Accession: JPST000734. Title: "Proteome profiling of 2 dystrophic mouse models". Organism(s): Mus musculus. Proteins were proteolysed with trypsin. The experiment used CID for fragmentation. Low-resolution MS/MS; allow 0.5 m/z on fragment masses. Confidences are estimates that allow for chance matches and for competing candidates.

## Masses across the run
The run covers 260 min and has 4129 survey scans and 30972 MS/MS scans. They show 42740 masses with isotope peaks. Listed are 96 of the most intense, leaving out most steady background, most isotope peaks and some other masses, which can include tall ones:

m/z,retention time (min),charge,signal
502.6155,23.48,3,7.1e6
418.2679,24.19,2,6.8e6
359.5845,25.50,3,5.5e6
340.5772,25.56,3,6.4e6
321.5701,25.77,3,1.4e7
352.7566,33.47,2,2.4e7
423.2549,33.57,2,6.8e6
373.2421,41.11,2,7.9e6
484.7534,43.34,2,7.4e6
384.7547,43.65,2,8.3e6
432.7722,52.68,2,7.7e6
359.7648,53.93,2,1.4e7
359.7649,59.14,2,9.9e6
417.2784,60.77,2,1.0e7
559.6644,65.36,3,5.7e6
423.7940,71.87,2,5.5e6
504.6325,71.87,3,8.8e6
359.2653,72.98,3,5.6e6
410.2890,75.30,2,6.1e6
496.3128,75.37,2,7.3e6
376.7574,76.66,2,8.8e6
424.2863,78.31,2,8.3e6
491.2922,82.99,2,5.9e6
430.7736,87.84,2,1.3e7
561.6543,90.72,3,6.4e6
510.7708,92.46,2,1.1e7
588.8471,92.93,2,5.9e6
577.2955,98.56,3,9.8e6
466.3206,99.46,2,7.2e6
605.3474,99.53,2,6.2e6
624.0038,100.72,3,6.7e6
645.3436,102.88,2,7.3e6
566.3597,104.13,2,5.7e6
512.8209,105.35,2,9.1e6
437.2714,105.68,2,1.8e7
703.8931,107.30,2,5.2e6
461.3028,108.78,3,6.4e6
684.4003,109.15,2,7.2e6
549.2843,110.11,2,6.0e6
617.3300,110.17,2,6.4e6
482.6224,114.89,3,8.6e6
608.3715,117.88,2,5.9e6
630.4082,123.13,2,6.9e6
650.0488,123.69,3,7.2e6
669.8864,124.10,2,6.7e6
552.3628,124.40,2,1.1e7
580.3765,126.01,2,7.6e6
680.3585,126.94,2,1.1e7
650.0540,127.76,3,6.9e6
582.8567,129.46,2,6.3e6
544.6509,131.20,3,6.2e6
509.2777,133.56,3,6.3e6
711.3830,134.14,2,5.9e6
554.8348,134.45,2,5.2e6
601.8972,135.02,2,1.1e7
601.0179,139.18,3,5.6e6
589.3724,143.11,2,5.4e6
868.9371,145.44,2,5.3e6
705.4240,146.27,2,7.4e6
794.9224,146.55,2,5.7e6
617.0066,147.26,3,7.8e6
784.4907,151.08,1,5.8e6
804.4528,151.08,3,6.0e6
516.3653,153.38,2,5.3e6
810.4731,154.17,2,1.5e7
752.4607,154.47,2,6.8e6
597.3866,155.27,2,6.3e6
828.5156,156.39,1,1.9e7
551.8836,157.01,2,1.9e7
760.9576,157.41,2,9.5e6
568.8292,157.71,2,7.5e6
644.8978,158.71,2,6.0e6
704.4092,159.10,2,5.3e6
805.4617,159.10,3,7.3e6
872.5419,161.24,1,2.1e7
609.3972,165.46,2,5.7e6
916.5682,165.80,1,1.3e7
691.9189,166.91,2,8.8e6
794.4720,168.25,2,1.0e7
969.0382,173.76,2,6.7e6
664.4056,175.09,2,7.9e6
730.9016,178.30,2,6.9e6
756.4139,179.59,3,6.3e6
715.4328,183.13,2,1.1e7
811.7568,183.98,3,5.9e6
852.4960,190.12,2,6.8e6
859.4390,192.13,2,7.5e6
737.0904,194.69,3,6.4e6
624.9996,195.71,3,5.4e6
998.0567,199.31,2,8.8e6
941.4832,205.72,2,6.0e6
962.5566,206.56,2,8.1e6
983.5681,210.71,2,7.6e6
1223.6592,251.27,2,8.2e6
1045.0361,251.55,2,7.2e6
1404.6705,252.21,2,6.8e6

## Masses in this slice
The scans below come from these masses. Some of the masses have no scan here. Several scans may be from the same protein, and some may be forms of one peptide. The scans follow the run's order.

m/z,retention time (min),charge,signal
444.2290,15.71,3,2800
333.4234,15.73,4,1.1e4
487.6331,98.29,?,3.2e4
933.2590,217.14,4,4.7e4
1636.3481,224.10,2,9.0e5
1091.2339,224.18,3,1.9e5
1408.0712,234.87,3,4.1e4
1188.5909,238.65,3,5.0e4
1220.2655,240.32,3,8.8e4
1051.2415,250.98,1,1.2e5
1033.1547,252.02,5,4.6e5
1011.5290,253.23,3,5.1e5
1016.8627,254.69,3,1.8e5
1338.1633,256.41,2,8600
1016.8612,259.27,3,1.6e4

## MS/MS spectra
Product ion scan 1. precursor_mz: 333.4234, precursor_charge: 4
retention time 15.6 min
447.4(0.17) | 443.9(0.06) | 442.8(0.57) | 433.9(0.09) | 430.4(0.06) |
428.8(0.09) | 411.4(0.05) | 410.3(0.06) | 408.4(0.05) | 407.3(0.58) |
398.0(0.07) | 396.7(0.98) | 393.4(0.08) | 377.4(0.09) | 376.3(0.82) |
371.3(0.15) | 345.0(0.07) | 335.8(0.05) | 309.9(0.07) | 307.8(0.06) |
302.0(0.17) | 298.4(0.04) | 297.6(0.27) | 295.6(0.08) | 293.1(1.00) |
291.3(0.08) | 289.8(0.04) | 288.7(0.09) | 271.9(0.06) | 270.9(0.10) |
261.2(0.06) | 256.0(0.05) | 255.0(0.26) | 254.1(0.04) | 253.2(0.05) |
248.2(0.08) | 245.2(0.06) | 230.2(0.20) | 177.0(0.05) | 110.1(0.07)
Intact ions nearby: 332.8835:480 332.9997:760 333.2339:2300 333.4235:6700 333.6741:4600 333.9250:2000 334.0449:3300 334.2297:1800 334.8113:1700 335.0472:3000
Explained peaks: 376.3 [y1], 447.4 [y2], 410.3 [b3], 407.3 [b6^2], 442.8 [b7^2], 295.6 [b7^3], 433.9 [b7-H2O^2], 253.2 [a2], 396.7 [y5^2 or y8^3], 110.1 [imm H], 377.4 [y1 iso1]
Possible sequences:
1. [Acetyl]-THEEHHAAK[TMT6plex], fairly confident, 95%

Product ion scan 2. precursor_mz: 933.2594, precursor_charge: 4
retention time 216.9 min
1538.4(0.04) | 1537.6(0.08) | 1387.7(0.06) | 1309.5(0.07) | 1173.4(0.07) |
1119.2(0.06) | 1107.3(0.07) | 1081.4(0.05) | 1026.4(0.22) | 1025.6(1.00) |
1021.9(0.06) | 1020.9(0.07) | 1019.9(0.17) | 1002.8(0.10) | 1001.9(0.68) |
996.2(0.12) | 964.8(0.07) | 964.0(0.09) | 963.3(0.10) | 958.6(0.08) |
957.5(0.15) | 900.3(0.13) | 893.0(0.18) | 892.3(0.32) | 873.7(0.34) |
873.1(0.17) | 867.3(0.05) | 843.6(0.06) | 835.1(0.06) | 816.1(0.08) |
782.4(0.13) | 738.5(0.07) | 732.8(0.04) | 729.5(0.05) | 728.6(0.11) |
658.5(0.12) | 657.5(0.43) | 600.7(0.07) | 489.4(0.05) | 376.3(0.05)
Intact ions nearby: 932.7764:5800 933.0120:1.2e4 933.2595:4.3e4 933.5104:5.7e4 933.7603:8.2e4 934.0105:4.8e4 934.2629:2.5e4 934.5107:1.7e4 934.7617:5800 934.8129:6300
Explained peaks: 376.3 [y1], 489.4 [y2], 657.5 [y4], 728.6 [y5], 843.6 [y6], 957.5 [y7], 1107.3 [b15^2], 1309.5 [b19^2], 1387.7 [b21^2], 1537.6 [b24^2], 893.0 [b11^2 or y16-H2O^2], 658.5 [y4 iso1], 729.5 [y5 iso1], 958.6 [y7 iso1]
Possible sequences:
1. [TMT6plex]-SK[TMT6plex]IVEYLQSYDE[Methyl]ITAMTGDGVNDAPALK[TMT6plex], doubtful, 25%
2. [TMT6plex]-SK[TMT6plex]IVE[Methyl]YLQSYDEITAMTGDGVNDAPALK[TMT6plex], doubtful, 5%

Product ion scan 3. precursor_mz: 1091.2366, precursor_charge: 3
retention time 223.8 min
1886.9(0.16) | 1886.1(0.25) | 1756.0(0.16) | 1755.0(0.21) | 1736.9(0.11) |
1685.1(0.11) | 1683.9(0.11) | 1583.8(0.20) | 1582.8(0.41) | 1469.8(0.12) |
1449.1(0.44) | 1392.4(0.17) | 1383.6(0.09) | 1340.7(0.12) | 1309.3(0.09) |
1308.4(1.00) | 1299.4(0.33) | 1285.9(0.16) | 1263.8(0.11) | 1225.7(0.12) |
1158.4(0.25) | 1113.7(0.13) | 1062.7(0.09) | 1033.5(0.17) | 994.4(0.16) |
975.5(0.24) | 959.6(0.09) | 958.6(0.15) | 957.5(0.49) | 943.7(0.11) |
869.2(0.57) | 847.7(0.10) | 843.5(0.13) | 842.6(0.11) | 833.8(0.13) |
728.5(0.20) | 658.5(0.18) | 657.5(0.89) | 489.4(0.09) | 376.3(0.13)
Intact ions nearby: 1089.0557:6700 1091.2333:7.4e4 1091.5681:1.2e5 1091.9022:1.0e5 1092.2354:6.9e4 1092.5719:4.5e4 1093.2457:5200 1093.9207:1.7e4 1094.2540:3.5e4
Explained peaks: 376.3 [y1], 489.4 [y2], 657.5 [y4], 728.5 [y5], 843.5 [y6], 957.5 [y7], 1113.7 [y9], 847.7 [b5], 975.5 [b6], 1062.7 [b7], 1225.7 [b8], 1340.7 [b9], 1469.8 [b10], 1582.8 [b11], 1683.9 [b12], 842.6 [b12^2], 1755.0 [b13], 1886.1 [b14], 943.7 [b14^2], 994.4 [b15^2], 1158.4 [b19^2], 1308.4 [b22^2], 1392.4 [b24^2], 1449.1 [b25^2], 1736.9 [b13-H2O], 869.2 [b13-H2O^2], 1263.8 [b21-H2O^2], 1299.4 [b22-H2O^2], 658.5 [y4 iso1], 1583.8 [b11 iso1], 1756.0 [b13 iso1], 1886.9 [b14 iso1]
Possible sequences:
1. [TMT6plex]-IVEYLQSYDEITAMTGDGVNDAPALK[TMT6plex], confident, 99%

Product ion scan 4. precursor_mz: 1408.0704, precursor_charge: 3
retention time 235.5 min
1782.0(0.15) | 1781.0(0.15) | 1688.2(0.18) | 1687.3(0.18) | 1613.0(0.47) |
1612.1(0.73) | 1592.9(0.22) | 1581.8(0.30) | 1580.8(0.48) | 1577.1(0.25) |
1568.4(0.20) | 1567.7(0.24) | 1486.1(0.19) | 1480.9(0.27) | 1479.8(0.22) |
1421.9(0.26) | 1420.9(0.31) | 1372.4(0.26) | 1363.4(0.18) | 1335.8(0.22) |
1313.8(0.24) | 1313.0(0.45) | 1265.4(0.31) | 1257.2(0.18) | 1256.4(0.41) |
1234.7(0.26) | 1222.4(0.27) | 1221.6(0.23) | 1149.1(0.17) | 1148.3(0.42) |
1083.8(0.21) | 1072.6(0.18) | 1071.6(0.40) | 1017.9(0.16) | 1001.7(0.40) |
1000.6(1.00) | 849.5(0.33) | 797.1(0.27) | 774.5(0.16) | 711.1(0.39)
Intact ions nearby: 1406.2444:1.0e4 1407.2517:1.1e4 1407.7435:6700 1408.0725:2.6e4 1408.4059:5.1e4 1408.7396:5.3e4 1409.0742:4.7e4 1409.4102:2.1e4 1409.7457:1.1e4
Explained peaks: 774.5 [y5], 1000.6 [y7], 1071.6 [y8], 1234.7 [y9], 1335.8 [y10], 1479.8 [y12], 1580.8 [y13], 1781.0 [y15], 1687.3 [y27^2], 849.5 [b5], 1420.9 [b8], 711.1 [b8^2], 1592.9 [b10], 797.1 [b10^2], 1083.8 [b15^2], 1148.3 [b16^2], 1221.6 [b17^2], 1265.4 [b18^2], 1372.4 [b20^2], 1612.1 [b25^2], 1313.0 [b19-H2O^2], 1363.4 [b20-H2O^2], 1001.7 [y7 iso1], 1072.6 [y8 iso1], 1421.9 [b8 iso1], 1581.8 [y13 iso1], 1782.0 [y15 iso1]
Possible sequences:
1. [TMT6plex]-MFIIDK[TMT6plex]VDGDVC[Carbamidomethyl]SLNEFSITGSTYAPEGEVLK[TMT6plex], fairly confident, 90%

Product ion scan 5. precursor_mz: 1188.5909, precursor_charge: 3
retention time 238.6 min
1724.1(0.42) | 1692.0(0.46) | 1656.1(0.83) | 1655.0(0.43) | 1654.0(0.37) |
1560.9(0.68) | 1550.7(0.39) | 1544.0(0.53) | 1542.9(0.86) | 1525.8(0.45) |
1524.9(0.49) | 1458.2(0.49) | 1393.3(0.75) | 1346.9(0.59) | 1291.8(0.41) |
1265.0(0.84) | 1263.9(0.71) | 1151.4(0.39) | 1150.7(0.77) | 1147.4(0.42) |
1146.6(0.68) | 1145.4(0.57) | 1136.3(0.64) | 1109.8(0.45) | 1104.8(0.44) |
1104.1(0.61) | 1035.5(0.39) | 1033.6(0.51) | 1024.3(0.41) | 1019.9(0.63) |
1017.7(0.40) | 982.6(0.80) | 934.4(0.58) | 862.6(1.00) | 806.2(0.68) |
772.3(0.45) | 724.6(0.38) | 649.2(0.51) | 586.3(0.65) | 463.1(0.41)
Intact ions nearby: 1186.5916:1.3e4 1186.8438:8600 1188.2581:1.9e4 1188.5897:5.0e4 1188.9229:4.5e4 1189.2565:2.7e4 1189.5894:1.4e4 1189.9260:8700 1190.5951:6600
Explained peaks: 982.6 [y6], 1458.2 [y24^2], 649.2 [b4], 934.4 [b7], 1033.6 [b8], 1346.9 [b11], 1560.9 [b13], 1542.9 [b13-H2O], 1024.3 [b17-H2O^2]
Possible sequences:
1. [TMT6plex]-AGQYDGLVELATIC[Carbamidomethyl]ALC[Carbamidomethyl]NDSSLDFNETK[TMT6plex] with an M+1 precursor, tentative, 50%
2. [TMT6plex]-AGQYDGLVELATIC[Carbamidomethyl]ALC[Carbamidomethyl]N[Deamidated]DSSLDFNETK[TMT6plex], doubtful, 10%

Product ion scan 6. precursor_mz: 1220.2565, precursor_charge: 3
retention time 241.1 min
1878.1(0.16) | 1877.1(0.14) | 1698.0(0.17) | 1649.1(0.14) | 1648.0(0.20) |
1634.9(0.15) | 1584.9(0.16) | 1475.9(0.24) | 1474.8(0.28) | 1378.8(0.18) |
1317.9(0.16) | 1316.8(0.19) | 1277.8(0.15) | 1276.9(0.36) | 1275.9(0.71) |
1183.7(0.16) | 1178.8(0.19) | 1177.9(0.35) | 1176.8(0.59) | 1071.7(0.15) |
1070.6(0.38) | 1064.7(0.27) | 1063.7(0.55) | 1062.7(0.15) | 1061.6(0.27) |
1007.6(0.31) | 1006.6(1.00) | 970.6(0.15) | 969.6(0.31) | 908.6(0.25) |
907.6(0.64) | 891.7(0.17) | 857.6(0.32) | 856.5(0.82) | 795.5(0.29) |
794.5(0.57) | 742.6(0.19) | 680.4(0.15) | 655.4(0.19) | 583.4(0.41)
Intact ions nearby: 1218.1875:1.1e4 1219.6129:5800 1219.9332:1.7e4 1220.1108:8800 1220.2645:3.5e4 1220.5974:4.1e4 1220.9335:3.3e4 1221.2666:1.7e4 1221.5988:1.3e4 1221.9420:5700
Explained peaks: 583.4 [y5], 856.5 [y8], 969.6 [y9], 1070.6 [y10], 1316.8 [y12], 1474.8 [y14], 1634.9 [y15], 891.7 [y16^2], 794.5 [b5], 907.6 [b6], 1063.7 [b8], 1176.8 [b9], 1275.9 [b10], 1648.0 [b14], 680.4 [b4 or y6-H2O], 1006.6 [y18^2 or b7], 1183.7 [y11-H2O or y22-H2O^2], 795.5 [b5 iso1], 857.6 [y8 iso1], 908.6 [b6 iso1], 970.6 [y9 iso1], 1064.7 [b8 iso1], 1071.7 [y10 iso1], 1177.9 [b9 iso1], 1276.9 [b10 iso1], 1317.9 [y12 iso1], 1475.9 [y14 iso1], 1649.1 [b14 iso1]
Possible sequences:
1. [TMT6plex]-SSYLNIVGLVGSIDN[Deamidated]DFC[Carbamidomethyl]GTDMTIGTDSALHR, tentative, 60%
2. [TMT6plex]-SSYLNIVGLVGSIDNDFC[Carbamidomethyl]GTDMTIGTDSALHR with an M+1 precursor, doubtful, 20%

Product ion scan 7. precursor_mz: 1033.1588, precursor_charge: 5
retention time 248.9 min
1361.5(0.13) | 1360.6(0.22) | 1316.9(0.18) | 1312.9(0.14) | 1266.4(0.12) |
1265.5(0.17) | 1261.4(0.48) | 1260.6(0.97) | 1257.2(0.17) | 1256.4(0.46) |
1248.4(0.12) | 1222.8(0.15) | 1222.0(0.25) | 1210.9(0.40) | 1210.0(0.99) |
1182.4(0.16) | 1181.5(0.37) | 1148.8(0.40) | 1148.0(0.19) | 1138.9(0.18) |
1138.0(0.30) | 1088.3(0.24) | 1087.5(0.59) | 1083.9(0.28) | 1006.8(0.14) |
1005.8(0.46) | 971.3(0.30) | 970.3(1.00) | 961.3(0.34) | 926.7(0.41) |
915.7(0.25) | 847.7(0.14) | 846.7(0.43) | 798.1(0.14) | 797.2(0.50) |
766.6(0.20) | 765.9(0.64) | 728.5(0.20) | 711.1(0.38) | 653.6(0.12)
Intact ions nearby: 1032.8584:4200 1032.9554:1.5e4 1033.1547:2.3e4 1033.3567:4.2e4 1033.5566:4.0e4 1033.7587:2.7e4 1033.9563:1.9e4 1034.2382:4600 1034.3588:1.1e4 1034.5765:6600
Explained peaks: 728.5 [y4], 1005.8 [y14^2], 1210.0 [y18^2], 1260.6 [y19^2], 1316.9 [y20^2], 1360.6 [y21^2], 653.6 [b7^2], 711.1 [b8^2], 797.2 [b10^2], 846.7 [b11^2], 926.7 [b12^2], 1083.9 [b15^2], 1148.0 [b16^2], 1222.0 [b17^2], 1265.5 [b18^2], 1312.9 [b19-H2O^2], 970.3 [b13^2 or y13^2]
Possible sequences:
1. [TMT6plex]-MFIIDK[TMT6plex]VDGDVC[Carbamidomethyl]SLNEFSITGSTYAPEGEVLK[TMT6plex]NDK[TMT6plex]PVR with an M+1 precursor, tentative, 55%
2. [TMT6plex]-MFIIDK[TMT6plex]VDGDVC[Carbamidomethyl]SLNEFSITGSTYAPEGEVLK[TMT6plex]N[Deamidated]DK[TMT6plex]PVR, doubtful, 20%
3. [TMT6plex]-MFIIDK[TMT6plex]VDGDVC[Carbamidomethyl]SLN[Deamidated]EFSITGSTYAPEGEVLK[TMT6plex]NDK[TMT6plex]PVR, doubtful, 5%

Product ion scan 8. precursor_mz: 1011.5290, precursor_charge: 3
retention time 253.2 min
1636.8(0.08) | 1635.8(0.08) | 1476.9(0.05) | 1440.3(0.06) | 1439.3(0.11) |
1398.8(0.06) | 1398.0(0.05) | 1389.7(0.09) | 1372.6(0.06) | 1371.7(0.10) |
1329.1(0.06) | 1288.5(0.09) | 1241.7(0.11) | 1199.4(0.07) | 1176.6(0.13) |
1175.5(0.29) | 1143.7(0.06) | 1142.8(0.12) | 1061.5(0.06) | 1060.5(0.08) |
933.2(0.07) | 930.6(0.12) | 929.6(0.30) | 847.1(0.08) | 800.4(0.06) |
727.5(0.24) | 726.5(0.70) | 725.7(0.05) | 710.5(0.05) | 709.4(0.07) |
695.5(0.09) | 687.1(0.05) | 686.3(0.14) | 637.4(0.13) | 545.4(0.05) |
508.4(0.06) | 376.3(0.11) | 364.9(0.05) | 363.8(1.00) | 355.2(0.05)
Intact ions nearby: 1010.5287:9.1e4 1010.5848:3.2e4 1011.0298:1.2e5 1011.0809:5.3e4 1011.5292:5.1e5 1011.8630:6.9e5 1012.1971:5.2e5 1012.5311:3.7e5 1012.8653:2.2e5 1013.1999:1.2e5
Explained peaks: 376.3 [y1], 726.5 [y4], 363.8 [y4^2], 1142.8 [y8], 1241.7 [y9], 1398.0 [y11], 929.6 [y15^2], 508.4 [b2], 637.4 [b3], 800.4 [b4], 1060.5 [b6], 1175.5 [b7], 1288.5 [b8], 1389.7 [b9], 695.5 [b9^2], 1635.8 [b11], 847.1 [b12^2], 709.4 [y4-NH3], 1371.7 [b9-H2O], 727.5 [y4 iso1], 1061.5 [b6 iso1], 1143.7 [y8 iso1], 1176.6 [b7 iso1], 1372.6 [b9-H2O iso1], 1636.8 [b11 iso1]
Possible sequences:
1. [TMT6plex]-FMEYEMDLTFVGVVGMLDPPRK[TMT6plex], confident, 99%

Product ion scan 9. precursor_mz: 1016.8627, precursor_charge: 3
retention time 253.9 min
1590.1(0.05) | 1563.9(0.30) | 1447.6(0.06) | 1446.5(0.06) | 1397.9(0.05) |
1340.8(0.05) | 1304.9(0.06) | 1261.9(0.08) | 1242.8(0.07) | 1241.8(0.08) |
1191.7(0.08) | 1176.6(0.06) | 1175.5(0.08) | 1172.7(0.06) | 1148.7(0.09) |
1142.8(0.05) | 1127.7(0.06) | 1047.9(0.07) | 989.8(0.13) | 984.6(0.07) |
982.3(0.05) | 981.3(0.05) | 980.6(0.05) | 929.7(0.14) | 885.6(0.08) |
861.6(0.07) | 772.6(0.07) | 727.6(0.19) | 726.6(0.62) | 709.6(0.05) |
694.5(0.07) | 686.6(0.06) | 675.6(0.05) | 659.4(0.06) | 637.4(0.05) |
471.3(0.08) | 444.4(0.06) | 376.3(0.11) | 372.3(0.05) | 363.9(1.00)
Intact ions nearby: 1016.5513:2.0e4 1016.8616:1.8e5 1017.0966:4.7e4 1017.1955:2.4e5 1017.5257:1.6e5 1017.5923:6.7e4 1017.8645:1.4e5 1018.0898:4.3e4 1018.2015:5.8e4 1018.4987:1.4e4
Relative to scan 8, the neutral mass is about 16.00 Da heavier. Recurring here: that scan's b3, y1, y4, y4^2, y8, y9 and y11. Moved by the same mass: that scan's b7 to 1191.7, b8 to 1304.9.
Explained peaks: 376.3 [y1], 726.6 [y4], 363.9 [y4^2], 1142.8 [y8], 1241.8 [y9], 1340.8 [y10], 1397.9 [y11], 637.4 [b3], 1191.7 [b7], 1304.9 [b8], 709.6 [y4-NH3], 772.6 [a4], 929.7 [b5 or y15^2], 727.6 [y4 iso1], 1242.8 [y9 iso1]
Possible sequences:
1. [TMT6plex]-FMEYEM[Oxidation]DLTFVGVVGMLDPPRK[TMT6plex], leaning, 70%
2. [TMT6plex]-FM[Oxidation]EYEMDLTFVGVVGMLDPPRK[TMT6plex], doubtful, 15%

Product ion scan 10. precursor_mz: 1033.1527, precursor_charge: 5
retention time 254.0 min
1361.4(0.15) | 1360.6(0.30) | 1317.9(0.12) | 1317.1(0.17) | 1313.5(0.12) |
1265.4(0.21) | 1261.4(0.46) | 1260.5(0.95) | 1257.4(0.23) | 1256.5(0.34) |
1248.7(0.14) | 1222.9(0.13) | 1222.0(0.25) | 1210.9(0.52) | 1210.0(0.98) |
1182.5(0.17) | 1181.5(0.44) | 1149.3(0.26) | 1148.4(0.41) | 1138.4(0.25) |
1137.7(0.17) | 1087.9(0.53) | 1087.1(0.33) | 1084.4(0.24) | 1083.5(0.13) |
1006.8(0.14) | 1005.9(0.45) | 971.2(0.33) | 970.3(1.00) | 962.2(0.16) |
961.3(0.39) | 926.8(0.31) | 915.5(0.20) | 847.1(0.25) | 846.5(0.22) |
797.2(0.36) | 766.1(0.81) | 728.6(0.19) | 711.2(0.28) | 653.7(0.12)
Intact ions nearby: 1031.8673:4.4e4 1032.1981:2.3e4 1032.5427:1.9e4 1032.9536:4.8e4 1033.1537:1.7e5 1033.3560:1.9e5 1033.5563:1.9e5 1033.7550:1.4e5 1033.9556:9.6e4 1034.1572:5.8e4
Explained peaks: 728.6 [y4], 1087.9 [y15^2], 1138.4 [y16^2], 1260.5 [y19^2], 1317.1 [y20^2], 1360.6 [y21^2], 653.7 [b7^2], 711.2 [b8^2], 797.2 [b10^2], 846.5 [b11^2], 926.8 [b12^2], 1083.5 [b15^2], 1148.4 [b16^2], 1222.0 [b17^2], 1265.4 [b18^2]
Possible sequences:
1. [TMT6plex]-MFIIDK[TMT6plex]VDGDVC[Carbamidomethyl]SLNEFSITGSTYAPEGEVLK[TMT6plex]N[Deamidated]DK[TMT6plex]PVR, doubtful, 35%
2. [TMT6plex]-MFIIDK[TMT6plex]VDGDVC[Carbamidomethyl]SLNEFSITGSTYAPEGEVLK[TMT6plex]NDK[TMT6plex]PVR with an M+1 precursor, doubtful, 20%
3. [TMT6plex]-MFIIDK[TMT6plex]VDGDVC[Carbamidomethyl]SLN[Deamidated]EFSITGSTYAPEGEVLK[TMT6plex]NDK[TMT6plex]PVR, doubtful, 15%

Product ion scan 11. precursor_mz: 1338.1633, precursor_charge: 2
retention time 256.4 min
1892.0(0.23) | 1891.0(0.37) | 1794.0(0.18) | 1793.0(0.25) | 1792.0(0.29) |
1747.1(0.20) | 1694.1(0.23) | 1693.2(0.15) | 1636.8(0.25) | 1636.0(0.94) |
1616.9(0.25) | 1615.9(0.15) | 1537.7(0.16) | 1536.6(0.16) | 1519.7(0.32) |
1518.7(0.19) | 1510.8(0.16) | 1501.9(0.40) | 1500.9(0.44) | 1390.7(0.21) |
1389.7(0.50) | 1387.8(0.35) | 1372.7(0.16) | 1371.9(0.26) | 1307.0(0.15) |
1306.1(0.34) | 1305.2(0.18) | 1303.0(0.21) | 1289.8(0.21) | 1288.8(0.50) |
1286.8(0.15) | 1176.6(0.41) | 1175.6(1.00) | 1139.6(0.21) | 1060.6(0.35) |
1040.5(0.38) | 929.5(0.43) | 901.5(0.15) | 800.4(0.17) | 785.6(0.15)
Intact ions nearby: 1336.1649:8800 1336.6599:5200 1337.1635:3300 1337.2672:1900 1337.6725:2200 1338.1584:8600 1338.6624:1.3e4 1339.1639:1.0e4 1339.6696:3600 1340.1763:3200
Relative to scan 8, the neutral mass is about 357.25 Da lighter. Shared peaks include that scan's b4, b6, b7, b8, b9 and b11. Moved by the same mass: that scan's y8 to 785.6 (y7 here), y11 to 1040.5 (y10 here).
Explained peaks: 785.6 [y7], 1040.5 [y10], 1139.6 [y11], 1286.8 [y12], 1387.8 [y13], 1500.9 [y14], 1615.9 [y15], 1747.1 [y16], 800.4 [b4], 929.5 [b5], 1060.6 [b6], 1175.6 [b7], 1288.8 [b8], 1389.7 [b9], 1536.6 [b10], 1636.0 [b11], 1792.0 [b13], 1891.0 [b14], 1518.7 [b10-H2O], 901.5 [a5], 1176.6 [b7 iso1], 1289.8 [b8 iso1], 1390.7 [b9 iso1], 1501.9 [y14 iso1], 1537.7 [b10 iso1], 1636.8 [b11 iso1], 1793.0 [b13 iso1], 1892.0 [b14 iso1]
Possible sequences:
1. [TMT6plex]-FMEYEMDLTFVGVVGMLDPPR, confident, 99%

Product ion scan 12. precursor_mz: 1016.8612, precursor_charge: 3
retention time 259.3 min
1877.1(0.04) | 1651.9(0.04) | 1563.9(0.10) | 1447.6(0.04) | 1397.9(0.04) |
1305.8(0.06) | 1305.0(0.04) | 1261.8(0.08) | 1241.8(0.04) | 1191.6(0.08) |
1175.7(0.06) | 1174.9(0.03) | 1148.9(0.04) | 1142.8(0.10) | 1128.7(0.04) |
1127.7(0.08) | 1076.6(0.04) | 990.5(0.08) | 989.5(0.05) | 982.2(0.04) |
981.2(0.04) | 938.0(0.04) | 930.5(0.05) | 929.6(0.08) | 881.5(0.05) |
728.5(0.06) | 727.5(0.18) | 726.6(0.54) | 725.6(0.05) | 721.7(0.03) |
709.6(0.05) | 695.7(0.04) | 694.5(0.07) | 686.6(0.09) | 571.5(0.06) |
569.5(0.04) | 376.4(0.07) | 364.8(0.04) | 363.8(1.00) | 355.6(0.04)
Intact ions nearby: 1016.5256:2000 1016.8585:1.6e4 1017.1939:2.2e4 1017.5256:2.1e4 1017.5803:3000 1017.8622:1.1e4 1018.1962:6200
Compared with scan 8, this peptide measures about 16.00 Da heavier. Recurring here: scan 8's y1, y4, y4^2, y8, y9, y11 and y15^2. Moved by the same mass: that scan's b6 to 1076.6, b7 to 1191.6, b11 to 1651.9.
Explained peaks: 376.4 [y1], 726.6 [y4], 363.8 [y4^2], 1142.8 [y8], 1241.8 [y9], 1397.9 [y11], 929.6 [y15^2], 1076.6 [b6], 1191.6 [b7], 1651.9 [b11], 709.6 [y4-NH3], 727.5 [y4 iso1]
Possible sequences:
1. [TMT6plex]-FM[Oxidation]EYEMDLTFVGVVGMLDPPRK[TMT6plex], leaning, 65%
2. [TMT6plex]-FMEYEM[Oxidation]DLTFVGVVGMLDPPRK[TMT6plex], doubtful, 20%

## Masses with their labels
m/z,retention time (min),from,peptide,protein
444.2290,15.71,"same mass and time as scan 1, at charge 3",[Acetyl]-THEEHHAAK[TMT6plex],Pfkm
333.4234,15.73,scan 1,[Acetyl]-THEEHHAAK[TMT6plex],Pfkm
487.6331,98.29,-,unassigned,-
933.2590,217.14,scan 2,[TMT6plex]-SK[TMT6plex]IVEYLQSYDE[Methyl]ITAMTGDGVNDAPALK[TMT6plex] (only a guess),"Atp2a1, if the peptide is right"
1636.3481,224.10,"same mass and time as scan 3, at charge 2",[TMT6plex]-IVEYLQSYDEITAMTGDGVNDAPALK[TMT6plex],Atp2a1
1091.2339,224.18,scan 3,[TMT6plex]-IVEYLQSYDEITAMTGDGVNDAPALK[TMT6plex],Atp2a1
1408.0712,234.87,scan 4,[TMT6plex]-MFIIDK[TMT6plex]VDGDVC[Carbamidomethyl]SLNEFSITGSTYAPEGEVLK[TMT6plex],Atp2a1
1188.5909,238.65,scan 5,[TMT6plex]-AGQYDGLVELATIC[Carbamidomethyl]ALC[Carbamidomethyl]NDSSLDFNETK[TMT6plex] with an M+1 precursor (only a guess),"Atp2a1, if the peptide is right"
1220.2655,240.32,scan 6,[TMT6plex]-SSYLNIVGLVGSIDN[Deamidated]DFC[Carbamidomethyl]GTDMTIGTDSALHR (uncertain),"Pfkm, if the peptide is right"
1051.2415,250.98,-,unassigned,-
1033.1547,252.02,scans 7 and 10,[TMT6plex]-MFIIDK[TMT6plex]VDGDVC[Carbamidomethyl]SLNEFSITGSTYAPEGEVLK[TMT6plex]NDK[TMT6plex]PVR with an M+1 precursor (uncertain),"Atp2a1, if the peptide is right"
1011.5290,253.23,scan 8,[TMT6plex]-FMEYEMDLTFVGVVGMLDPPRK[TMT6plex],Atp2a1
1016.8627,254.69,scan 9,[TMT6plex]-FMEYEM[Oxidation]DLTFVGVVGMLDPPRK[TMT6plex] (site uncertain),Atp2a1
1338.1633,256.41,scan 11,[TMT6plex]-FMEYEMDLTFVGVVGMLDPPR,Atp2a1
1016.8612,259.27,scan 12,[TMT6plex]-FM[Oxidation]EYEMDLTFVGVVGMLDPPRK[TMT6plex] (site uncertain),Atp2a1

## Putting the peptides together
- Scans 3, 4, 8, 9, 11 and 12: 4 peptides of Sarcoplasmic/endoplasmic reticulum calcium ATPase 1 (Atp2a1, Q8R429). These scans cover residues 366-397, 584-605 and 687-712 of its 994 residues. Scans 2, 5, 7 and 10 may belong here too.